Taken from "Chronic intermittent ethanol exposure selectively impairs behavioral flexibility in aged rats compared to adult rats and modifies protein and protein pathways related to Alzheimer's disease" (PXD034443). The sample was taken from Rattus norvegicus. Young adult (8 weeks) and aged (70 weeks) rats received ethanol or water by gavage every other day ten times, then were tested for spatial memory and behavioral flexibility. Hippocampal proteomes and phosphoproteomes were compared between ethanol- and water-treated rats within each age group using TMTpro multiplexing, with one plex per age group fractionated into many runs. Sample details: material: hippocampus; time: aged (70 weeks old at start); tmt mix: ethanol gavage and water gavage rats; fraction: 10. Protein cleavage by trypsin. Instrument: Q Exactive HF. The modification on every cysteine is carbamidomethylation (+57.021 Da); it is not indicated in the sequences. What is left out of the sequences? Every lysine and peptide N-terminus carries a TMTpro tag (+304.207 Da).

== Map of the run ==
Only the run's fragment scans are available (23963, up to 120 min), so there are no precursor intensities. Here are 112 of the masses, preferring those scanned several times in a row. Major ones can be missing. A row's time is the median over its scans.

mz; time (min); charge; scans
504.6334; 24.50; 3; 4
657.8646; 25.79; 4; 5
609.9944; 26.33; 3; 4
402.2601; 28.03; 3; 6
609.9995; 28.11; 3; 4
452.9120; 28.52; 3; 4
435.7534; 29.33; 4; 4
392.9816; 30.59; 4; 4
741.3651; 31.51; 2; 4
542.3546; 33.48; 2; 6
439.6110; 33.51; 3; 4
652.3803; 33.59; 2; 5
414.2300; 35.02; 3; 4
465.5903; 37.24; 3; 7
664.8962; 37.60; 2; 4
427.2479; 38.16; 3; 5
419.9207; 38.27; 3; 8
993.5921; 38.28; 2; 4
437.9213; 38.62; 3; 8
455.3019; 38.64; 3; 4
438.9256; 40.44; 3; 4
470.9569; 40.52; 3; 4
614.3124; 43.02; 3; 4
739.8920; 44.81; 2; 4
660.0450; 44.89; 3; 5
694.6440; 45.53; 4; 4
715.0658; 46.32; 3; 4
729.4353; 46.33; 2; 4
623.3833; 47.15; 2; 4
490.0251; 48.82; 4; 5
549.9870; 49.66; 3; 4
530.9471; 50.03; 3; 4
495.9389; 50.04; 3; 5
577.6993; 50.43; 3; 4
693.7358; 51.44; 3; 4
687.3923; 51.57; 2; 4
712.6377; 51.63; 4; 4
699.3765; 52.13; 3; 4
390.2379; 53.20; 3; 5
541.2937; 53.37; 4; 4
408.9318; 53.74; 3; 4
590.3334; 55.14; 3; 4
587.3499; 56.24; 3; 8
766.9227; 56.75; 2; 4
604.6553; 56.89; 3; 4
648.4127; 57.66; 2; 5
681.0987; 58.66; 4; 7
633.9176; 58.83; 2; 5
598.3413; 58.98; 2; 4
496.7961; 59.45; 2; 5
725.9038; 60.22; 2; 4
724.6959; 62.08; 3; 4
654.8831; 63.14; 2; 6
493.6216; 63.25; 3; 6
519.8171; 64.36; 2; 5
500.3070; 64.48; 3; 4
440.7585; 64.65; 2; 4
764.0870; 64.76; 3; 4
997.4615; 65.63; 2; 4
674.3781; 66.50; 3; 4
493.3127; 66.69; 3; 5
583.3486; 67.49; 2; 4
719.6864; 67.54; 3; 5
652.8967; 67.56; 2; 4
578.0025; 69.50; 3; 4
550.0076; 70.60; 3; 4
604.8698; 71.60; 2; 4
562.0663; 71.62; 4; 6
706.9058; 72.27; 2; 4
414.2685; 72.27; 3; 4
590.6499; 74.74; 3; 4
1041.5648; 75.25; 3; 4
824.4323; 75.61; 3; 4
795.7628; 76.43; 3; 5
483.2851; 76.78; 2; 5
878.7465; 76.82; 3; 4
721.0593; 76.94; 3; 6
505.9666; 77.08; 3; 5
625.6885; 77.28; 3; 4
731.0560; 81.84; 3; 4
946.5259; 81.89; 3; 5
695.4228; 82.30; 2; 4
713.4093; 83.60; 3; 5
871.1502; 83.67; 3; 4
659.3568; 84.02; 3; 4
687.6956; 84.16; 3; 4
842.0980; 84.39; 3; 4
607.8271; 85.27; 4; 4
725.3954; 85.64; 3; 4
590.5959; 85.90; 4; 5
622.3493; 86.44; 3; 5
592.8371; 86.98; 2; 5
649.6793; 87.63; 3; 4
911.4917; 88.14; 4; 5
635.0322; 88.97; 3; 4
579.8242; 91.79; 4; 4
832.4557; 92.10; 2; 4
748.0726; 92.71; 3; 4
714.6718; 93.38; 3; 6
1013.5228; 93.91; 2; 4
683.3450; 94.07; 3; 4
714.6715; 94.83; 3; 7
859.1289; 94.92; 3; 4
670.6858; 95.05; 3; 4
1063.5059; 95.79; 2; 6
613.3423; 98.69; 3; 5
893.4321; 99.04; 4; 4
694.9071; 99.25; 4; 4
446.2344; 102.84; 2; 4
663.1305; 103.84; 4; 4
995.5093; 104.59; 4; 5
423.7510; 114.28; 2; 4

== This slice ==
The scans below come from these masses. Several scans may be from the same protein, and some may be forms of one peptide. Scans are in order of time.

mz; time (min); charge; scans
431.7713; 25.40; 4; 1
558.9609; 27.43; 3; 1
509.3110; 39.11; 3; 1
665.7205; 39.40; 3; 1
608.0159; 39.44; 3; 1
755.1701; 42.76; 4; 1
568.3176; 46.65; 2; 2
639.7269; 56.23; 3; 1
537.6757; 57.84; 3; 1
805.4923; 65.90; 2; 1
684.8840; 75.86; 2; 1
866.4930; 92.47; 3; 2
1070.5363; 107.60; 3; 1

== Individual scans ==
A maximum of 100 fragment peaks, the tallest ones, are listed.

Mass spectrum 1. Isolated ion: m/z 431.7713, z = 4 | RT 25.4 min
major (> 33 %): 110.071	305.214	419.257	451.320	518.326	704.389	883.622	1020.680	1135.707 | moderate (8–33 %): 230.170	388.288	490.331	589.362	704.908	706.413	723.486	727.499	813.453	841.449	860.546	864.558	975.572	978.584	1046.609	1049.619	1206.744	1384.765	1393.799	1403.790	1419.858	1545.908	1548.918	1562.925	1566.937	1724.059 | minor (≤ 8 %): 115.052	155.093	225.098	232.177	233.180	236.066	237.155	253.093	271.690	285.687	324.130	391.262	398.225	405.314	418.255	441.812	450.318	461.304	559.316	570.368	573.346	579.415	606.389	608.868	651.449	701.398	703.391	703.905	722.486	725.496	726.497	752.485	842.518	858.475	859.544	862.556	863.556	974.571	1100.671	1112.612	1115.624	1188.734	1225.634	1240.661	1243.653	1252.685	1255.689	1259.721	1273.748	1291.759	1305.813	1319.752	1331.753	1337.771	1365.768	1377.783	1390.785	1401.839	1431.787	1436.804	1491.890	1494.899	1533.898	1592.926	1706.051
Call: NVADHKK (99%)
Peak assignments:
110.071  immonium H
225.098  int. DH-CO
253.093  int. DH
305.214  whole tag
324.130  int. ADH
391.262  a1+
419.257  b1+
451.320  y1+
490.331  a2+
518.326  b2+
570.368  int. HK
589.362  b3+
704.389  b4+
813.453  a5+
841.449  b5+
883.622  y2+
1020.680  y3+
1135.707  y4+
1188.734  y5-H2O+
1206.744  y5+
1273.748  b6+
1305.813  y6+
1724.059  precursor+

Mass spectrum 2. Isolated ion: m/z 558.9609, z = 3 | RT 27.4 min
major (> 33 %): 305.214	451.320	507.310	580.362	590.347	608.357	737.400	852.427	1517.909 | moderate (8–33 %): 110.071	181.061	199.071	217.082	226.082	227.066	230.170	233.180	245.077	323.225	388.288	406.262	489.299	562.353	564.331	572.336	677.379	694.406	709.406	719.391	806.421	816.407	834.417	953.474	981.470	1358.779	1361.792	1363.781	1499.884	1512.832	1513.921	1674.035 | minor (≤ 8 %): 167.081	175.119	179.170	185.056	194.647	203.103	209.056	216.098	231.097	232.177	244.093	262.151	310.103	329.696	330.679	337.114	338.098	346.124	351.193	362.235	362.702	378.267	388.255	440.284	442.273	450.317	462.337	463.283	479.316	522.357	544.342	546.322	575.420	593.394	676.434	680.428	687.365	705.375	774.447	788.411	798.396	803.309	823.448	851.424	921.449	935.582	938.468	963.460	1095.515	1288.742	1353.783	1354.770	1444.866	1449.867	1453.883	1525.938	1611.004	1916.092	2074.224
Call: TTTEDENEK (99%)
Peak assignments:
203.103  int. TT
216.098  int. EN-CO
217.082  int. ED-CO
226.082  int. EN-H2O
227.066  int. ED-H2O
231.097  int. TE
244.093  int. EN
245.077  int. ED
305.214  whole tag
346.124  int. TED
378.267  a1+
406.262  b1+
451.320  y1+
479.316  a2+
489.299  b2-H2O+
507.310  b2+
562.353  y2-H2O+
580.362  y2+
590.347  b3-H2O+
608.357  b3+
677.379  y3-NH3+
694.406  y3+
709.406  a4+
719.391  b4-H2O+
737.400  b4+
806.421  y4-NH3+
823.448  y4+
834.417  b5-H2O+
852.427  b5+
921.449  y5-NH3+
938.468  y5+
953.474  a6+
963.460  b6-H2O+
981.470  b6+
1095.515  b7+

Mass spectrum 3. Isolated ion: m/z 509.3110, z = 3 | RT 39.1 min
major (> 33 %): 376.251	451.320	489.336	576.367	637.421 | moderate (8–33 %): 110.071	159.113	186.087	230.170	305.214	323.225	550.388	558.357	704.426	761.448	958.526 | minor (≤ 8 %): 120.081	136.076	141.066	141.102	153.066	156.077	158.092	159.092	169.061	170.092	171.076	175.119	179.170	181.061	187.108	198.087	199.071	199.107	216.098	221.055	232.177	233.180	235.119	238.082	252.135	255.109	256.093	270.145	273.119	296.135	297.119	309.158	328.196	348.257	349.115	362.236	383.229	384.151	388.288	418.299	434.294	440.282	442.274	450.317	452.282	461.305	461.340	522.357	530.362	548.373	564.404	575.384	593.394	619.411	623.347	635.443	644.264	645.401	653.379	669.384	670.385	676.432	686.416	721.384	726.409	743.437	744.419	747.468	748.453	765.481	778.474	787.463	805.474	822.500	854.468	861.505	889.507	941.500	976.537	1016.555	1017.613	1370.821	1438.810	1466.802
Call: ALSQGQSVK (99%)
Peak assignments:
158.092  int. QG-CO
159.113  int. SV-CO
186.087  int. QG
187.108  int. SV
198.087  int. SQ-H2O
216.098  int. SQ
255.109  int. SQG-H2O
273.119  int. SQG
305.214  whole tag
348.257  a1+
376.251  b1+
434.294  y1-NH3+
451.320  y1+
461.340  a2+
489.336  b2+
548.373  a3+
550.388  y2+
558.357  b3-H2O+
576.367  b3+
619.411  y3-H2O+
637.421  y3+
676.432  a4+
686.416  b4-H2O+
704.426  b4+
743.437  b5-H2O+
744.419  b5-NH3+
747.468  y4-H2O+
748.453  y4-NH3+
761.448  b5+
765.481  y4+
805.474  y5-NH3+
822.500  y5+
889.507  b6+
958.526  b7-H2O+
976.537  b7+

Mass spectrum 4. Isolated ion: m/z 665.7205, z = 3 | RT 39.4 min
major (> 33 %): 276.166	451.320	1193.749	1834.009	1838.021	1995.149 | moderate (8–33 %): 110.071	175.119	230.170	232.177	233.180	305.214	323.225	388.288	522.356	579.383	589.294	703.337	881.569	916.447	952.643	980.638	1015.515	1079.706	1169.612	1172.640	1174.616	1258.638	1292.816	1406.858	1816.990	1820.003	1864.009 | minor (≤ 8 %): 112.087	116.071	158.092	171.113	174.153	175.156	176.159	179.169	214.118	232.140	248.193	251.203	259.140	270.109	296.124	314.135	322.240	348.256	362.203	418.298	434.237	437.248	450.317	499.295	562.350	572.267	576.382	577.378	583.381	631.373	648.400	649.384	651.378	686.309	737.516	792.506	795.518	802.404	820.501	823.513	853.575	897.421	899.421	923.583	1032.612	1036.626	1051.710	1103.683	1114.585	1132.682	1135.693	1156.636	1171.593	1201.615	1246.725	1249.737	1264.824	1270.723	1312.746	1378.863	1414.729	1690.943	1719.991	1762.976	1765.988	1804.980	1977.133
Call: KGSVVNVNPTN[Deamidated]TR (99%)
Peak assignments:
112.087  immonium R-NH3
158.092  y1-NH3+
175.119  y1+
259.140  y2-NH3+
276.166  y2+
296.124  int. PTN[Deamidated]-H2O
305.214  whole tag
314.135  int. PTN[Deamidated]
572.267  y5-NH3+
589.294  y5+
686.309  y6-NH3+
703.337  y6+
737.516  b1+
802.404  y7+
853.575  a3+
881.569  b3+
899.421  y8-NH3+
916.447  y8+
952.643  a4+
980.638  b4+
1015.515  y9+
1051.710  a5+
1079.706  b5+
1114.585  y10+
1193.749  b6+
1201.615  y11+
1258.638  y12+
1264.824  a7+
1292.816  b7+
1378.863  a8+
1406.858  b8+
1719.991  b11+
1995.149  precursor+

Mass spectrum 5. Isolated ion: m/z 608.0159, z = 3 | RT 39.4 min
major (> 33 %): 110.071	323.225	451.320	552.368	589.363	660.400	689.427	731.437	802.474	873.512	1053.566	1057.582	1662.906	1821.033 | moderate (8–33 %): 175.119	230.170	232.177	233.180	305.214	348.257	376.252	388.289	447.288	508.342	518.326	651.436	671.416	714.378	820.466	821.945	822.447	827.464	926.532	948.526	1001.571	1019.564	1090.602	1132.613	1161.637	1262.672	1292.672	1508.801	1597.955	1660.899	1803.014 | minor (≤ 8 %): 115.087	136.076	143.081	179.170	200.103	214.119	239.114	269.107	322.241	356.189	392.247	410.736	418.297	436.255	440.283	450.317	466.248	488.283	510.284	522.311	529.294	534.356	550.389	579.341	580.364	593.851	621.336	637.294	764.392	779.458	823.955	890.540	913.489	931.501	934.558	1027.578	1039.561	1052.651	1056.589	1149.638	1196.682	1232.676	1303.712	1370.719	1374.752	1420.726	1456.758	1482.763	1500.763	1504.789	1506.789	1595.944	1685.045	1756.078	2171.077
Call: AAAAAAAAQMHTK isolated at M+1 (99%)
Peak assignments:
110.071  immonium H
115.087  int. AA-CO
143.081  int. AA
200.103  int. AQ
214.119  int. AAA
239.114  int. HT
269.107  int. MH
305.214  whole tag
348.257  a1+
376.252  b1+
410.736  y4++
447.288  b2+
451.320  y1+
466.248  y5-NH3++
510.284  y6++
518.326  b3+
534.356  y2-H2O+
552.368  y2+
589.363  b4+
660.400  b5+
671.416  y3-H2O+
689.427  y3+
731.437  b6+
802.474  b7+
820.466  y4+
873.512  b8+
931.501  y5-NH3+
948.526  y5+
1001.571  b9+
1019.564  y6+
1090.602  y7+
1132.613  b10+
1161.637  y8+
1232.676  y9+
1303.712  y10+
1370.719  b12+
1374.752  y11+
1821.033  precursor+

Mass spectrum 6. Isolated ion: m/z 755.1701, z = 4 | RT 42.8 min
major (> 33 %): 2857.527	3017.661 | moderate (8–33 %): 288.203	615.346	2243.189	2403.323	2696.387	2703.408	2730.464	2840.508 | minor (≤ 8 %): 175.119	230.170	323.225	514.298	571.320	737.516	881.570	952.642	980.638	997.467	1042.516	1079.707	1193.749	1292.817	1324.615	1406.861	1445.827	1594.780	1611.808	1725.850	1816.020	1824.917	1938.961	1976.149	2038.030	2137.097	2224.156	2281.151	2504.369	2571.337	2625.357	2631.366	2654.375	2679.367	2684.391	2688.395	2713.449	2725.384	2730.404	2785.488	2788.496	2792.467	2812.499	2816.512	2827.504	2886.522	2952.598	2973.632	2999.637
Relative to scan 4, the neutral mass is about 1022.51 Da heavier. Recurring here: that scan's b1+, b3+, b4+, b5+, b6+, b7+, b8+ and y1+. Moved by the same mass: that scan's y5+ to 1611.808 (y14+ here), y6+ to 1725.850 (y15+ here), y7+ to 1824.917 (y16+ here), y8+ to 1938.961 (y17+ here), y9+ to 2038.030 (y18+ here).
Call: KGSVVNVNPTNTRPQSDTPEIR (99%)
Peak assignments:
175.119  y1+
288.203  y2+
514.298  y4+
615.346  y5+
737.516  b1+
881.570  b3+
952.642  a4+
980.638  b4+
1042.516  y9+
1079.707  b5+
1193.749  b6+
1292.817  b7+
1406.861  b8+
1594.780  y14-NH3+
1611.808  y14+
1725.850  y15+
1824.917  y16+
1938.961  y17+
1976.149  b13+
2038.030  y18+
2137.097  y19+
2281.151  y21+
2403.323  b17+
2504.369  b18+
2713.449  b20-NH3+
2730.464  b20+
3017.661  precursor+

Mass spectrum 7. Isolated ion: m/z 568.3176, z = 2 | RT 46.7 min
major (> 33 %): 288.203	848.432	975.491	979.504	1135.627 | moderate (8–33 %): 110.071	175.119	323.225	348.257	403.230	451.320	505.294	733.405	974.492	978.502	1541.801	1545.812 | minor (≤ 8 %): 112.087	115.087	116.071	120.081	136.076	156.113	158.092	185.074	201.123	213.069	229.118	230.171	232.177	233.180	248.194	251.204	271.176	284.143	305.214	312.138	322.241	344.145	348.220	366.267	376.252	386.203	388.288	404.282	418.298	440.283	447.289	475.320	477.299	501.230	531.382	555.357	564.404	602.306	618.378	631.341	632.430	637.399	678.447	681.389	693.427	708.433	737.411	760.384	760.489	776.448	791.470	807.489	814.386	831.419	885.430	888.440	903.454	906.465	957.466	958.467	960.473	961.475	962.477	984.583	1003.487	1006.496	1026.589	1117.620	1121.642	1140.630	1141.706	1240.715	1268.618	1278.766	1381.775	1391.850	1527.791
Call: AELDDLR (99%)
Peak assignments:
112.087  immonium R-NH3
158.092  y1-NH3+
175.119  y1+
271.176  y2-NH3+
288.203  y2+
305.214  whole tag
344.145  int. LDD
348.257  a1+
376.252  b1+
386.203  y3-NH3+
403.230  y3+
477.299  a2+
501.230  y4-NH3+
505.294  b2+
618.378  b3+
631.341  y5+
733.405  b4+
760.384  y6+
848.432  b5+
1135.627  precursor+

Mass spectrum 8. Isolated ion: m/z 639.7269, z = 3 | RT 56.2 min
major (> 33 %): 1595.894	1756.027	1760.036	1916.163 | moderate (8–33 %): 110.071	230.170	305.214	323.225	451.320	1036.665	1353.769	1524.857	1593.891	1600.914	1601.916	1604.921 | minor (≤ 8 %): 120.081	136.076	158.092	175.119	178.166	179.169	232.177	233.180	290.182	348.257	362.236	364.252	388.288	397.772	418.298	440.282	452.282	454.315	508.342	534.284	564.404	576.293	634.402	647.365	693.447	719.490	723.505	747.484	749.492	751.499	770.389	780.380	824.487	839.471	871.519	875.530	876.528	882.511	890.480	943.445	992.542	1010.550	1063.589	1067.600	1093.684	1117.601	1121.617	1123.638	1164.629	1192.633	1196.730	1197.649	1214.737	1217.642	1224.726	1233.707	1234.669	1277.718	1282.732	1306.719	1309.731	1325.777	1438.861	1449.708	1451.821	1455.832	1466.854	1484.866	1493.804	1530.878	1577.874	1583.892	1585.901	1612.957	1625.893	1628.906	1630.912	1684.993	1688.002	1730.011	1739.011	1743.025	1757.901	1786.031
Call: GKLEGMELK (90%)
Peak assignments:
305.214  whole tag
362.236  b1+
397.772  b2++
451.320  y1+
454.315  b3++
564.404  y2+
693.447  y3+
824.487  y4+
992.542  y6-H2O+
1010.550  y6+
1036.665  b4+
1093.684  b5+
1123.638  y7+
1196.730  a6+
1224.726  b6+
1325.777  a7+
1353.769  b7+
1438.861  a8+
1466.854  b8+

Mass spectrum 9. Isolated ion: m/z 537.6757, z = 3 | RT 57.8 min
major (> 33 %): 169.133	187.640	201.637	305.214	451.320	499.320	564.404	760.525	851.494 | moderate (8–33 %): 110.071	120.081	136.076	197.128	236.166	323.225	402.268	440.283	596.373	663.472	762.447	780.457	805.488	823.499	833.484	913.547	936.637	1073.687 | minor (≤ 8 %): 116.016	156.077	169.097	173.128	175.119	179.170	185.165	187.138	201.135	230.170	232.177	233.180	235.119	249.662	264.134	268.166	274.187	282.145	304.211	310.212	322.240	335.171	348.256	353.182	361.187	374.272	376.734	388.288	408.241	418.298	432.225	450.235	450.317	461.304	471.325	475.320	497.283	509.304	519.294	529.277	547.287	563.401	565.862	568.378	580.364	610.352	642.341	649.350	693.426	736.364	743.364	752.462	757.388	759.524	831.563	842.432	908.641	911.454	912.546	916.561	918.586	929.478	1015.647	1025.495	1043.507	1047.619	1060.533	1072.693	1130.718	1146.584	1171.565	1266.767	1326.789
Call: PPPPSAPVIK (99%)
Peak assignments:
169.097  int. AP
169.133  int. PV-CO
197.128  int. PV
264.134  int. PPS-H2O
268.166  int. APV
282.145  int. PPS
305.214  whole tag
310.212  int. PVI
353.182  int. PPSA
374.272  a1+
402.268  b1+
450.235  int. PPPSA
451.320  y1+
471.325  a2+
499.320  b2+
547.287  int. PPPSAP
564.404  y2+
568.378  a3+
596.373  b3+
663.472  y3+
693.426  b4+
752.462  a5+
760.525  y4+
762.447  b5-H2O+
780.457  b5+
823.499  a6+
831.563  y5+
833.484  b6-H2O+
851.494  b6+
918.586  y6+
1015.647  y7+
1047.619  b8+

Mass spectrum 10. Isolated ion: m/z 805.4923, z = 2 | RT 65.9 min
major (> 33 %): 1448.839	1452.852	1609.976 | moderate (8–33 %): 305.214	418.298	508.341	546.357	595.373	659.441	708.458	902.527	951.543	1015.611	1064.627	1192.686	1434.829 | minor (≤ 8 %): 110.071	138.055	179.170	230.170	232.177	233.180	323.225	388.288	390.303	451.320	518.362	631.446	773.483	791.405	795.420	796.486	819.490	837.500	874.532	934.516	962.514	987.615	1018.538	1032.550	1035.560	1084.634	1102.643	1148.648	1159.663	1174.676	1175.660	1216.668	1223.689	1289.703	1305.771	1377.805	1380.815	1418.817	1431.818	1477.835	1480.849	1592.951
Call: LQINELSGK (99%)
Peak assignments:
305.214  whole tag
390.303  a1+
418.298  b1+
451.320  y1+
508.341  y2+
518.362  a2+
546.357  b2+
595.373  y3+
631.446  a3+
659.441  b3+
708.458  y4+
773.483  b4+
796.486  precursor-H2O++
819.490  y5-H2O+
837.500  y5+
874.532  a5+
902.527  b5+
934.516  y6-NH3+
951.543  y6+
987.615  a6+
1015.611  b6+
1064.627  y7+
1084.634  b7-H2O+
1102.643  b7+
1159.663  b8+
1174.676  y8-H2O+
1175.660  y8-NH3+
1192.686  y8+
1609.976  precursor+

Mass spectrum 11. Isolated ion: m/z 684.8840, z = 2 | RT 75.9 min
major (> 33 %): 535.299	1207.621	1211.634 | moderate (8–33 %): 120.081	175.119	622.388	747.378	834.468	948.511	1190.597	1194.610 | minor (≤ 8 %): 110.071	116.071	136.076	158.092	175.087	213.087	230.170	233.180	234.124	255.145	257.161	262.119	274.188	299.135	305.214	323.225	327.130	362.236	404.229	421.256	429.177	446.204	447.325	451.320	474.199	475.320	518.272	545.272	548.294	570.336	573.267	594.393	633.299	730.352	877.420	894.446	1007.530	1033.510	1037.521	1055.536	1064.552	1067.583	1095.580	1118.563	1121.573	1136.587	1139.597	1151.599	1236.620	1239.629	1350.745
Call: GLFPDNFVR (99%)
Peak assignments:
120.081  immonium F
158.092  y1-NH3+
175.119  y1+
257.161  y2-NH3+
274.188  y2+
305.214  whole tag
327.130  int. PDN
362.236  b1+
404.229  y3-NH3+
421.256  y3+
447.325  a2+
474.199  int. FPDN
475.320  b2+
518.272  y4-NH3+
535.299  y4+
573.267  int. PDNFV
594.393  a3+
622.388  b3+
633.299  y5-NH3+
730.352  y6-NH3+
747.378  y6+
834.468  b5+
877.420  y7-NH3+
894.446  y7+
948.511  b6+
1007.530  y8+
1067.583  a7+
1095.580  b7+

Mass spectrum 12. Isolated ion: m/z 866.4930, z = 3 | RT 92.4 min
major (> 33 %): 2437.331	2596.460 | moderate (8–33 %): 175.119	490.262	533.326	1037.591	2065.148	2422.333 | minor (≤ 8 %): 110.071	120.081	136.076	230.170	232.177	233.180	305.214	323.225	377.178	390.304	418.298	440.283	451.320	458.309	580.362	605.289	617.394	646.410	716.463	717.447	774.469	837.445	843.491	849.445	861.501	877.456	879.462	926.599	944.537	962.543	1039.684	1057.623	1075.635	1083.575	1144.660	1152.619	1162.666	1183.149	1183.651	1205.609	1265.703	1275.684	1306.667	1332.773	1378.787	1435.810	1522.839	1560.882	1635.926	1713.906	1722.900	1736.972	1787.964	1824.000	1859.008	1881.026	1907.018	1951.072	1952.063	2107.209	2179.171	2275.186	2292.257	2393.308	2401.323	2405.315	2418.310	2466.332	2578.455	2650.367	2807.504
Call: IDLAGSTLSGILDKDLSDR (99%)
Peak assignments:
175.119  y1+
305.214  whole tag
377.178  y3+
390.304  a1+
418.298  b1+
490.262  y4+
533.326  b2+
605.289  y5+
646.410  b3+
717.447  b4+
774.469  b5+
843.491  b6-H2O+
861.501  b6+
944.537  b7-H2O+
962.543  b7+
1037.591  y6+
1057.623  b8-H2O+
1075.635  b8+
1144.660  b9-H2O+
1152.619  y7+
1162.666  b9+
1265.703  y8+
1332.773  b11+
1378.787  y9+
1435.810  y10+
1522.839  y11+
1560.882  b13+
1635.926  y12+
1736.972  y13+
1824.000  y14+
1881.026  y15+
1952.063  y16+
2065.148  y17+
Probable second peptide in the scan: AIGAVPLIQGEYMIPCEK, 3+, precursor 866.48. Ions: y1+ 451.320, y2+ 580.362, b4+ 617.394, b5+ 716.463, y4+ 837.445, b7+ 926.599, b8+ 1039.684

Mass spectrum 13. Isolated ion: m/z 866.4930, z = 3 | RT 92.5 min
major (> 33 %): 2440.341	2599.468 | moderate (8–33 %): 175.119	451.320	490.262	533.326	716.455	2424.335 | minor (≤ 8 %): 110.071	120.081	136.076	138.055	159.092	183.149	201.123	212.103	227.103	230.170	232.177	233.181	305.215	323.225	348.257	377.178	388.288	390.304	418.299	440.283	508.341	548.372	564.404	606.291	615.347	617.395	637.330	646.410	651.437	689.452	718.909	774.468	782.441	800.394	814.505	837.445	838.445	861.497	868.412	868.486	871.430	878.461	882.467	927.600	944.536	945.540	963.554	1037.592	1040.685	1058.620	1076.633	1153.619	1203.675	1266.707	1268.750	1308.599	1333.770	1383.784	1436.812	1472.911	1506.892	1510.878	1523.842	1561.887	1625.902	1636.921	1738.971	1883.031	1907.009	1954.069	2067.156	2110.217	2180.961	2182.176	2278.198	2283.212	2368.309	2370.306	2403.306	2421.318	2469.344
The same precursor as scan 12 and at about the same time. Shared peaks include scan 12's b2+, b3+, b5+, b6+, y1+, y3+, y4+ and y6+.
Call: IDLAGSTLSGILDKDLSDR (90%)
Peak assignments:
175.119  y1+
305.215  whole tag
377.178  y3+
390.304  a1+
418.299  b1+
490.262  y4+
533.326  b2+
646.410  b3+
774.468  b5+
861.497  b6+
944.536  b7-H2O+
945.540  b7-H2O+ 13C
1037.592  y6+
1203.675  b18-NH3++

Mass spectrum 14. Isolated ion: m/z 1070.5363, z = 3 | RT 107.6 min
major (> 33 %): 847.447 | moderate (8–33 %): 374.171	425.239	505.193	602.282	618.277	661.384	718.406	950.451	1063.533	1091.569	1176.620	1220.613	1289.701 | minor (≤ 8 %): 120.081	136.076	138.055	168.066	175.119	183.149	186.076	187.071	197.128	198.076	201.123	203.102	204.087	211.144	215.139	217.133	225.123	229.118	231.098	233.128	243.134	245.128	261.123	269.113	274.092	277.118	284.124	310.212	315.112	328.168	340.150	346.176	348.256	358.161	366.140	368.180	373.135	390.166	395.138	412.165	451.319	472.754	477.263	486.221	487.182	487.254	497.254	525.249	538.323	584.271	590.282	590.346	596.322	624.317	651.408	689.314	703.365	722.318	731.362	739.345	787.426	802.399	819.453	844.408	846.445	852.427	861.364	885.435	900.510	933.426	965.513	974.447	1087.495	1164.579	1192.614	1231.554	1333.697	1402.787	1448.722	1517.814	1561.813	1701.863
Call: GDIAGEPFEIDLEGADIPYEDIIATEI (90%)
Peak assignments:
120.081  immonium F
136.076  immonium Y
243.134  y2-H2O+
284.124  int. GEP
340.150  int. EID-H2O
358.161  int. EID
373.135  int. EGAD
374.171  int. EPF
390.166  int. PYE
477.263  b2+
487.254  int. PFEI
505.193  int. PYED
590.346  b3+
602.282  int. PFEID
618.277  int. PYEDI
661.384  b4+
718.406  b5+
731.362  int. PYEDII
819.453  a6+
847.447  b6+
1091.569  b8+
1192.614  a9+
1220.613  b9+
1333.697  b10+
1448.722  b11+
1561.813  b12+

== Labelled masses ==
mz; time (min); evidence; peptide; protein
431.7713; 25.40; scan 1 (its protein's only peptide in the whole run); NVADHKK; Hdac2 (rests on one peptide)
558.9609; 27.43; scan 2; TTTEDENEK; Mtcl3
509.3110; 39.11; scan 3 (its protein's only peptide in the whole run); ALSQGQSVK; Nmnat3 (rests on one peptide)
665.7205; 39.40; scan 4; KGSVVNVNPTN[Deamidated]TR; Mink1
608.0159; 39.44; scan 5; AAAAAAAAQMHTK isolated at M+1; Mtcl3
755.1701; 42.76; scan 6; KGSVVNVNPTNTRPQSDTPEIR; a variant or close relative of Mink1
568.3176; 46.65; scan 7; AELDDLR; Mtcl3
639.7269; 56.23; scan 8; GKLEGMELK; Lzts1
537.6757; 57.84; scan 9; PPPPSAPVIK; Sh3kbp1
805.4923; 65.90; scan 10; LQINELSGK; Mtcl3
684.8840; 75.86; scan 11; GLFPDNFVR; Sh3kbp1
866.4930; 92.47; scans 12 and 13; IDLAGSTLSGILDKDLSDR; Sh3kbp1
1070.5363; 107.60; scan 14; GDIAGEPFEIDLEGADIPYEDIIATEI; Lzts1

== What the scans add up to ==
- Scans 2, 5, 7 and 10: 4 peptides of MTCL family member 3 (Mtcl3, A0ABK0L8H3). These scans cover residues 267-279, 460-468, 614-620 and 707-715 of its 974 residues.
- Scans 4 and 6: 2 peptides of Misshapen-like kinase 1 (Mink1, F1LP90) or of its close relatives.
- Scans 8 and 14: 2 peptides of Leucine zipper putative tumor suppressor 1 (Lzts1, Q8CFC9). These scans cover residues 422-430 and 575-601 of its 601 residues.
- Scans 9, 11, 12 and 13: 3 peptides of SH3 domain-containing kinase-binding protein 1 (Sh3kbp1, Q925Q9). These scans cover residues 46-54, 384-393 and 483-501 of its 709 residues.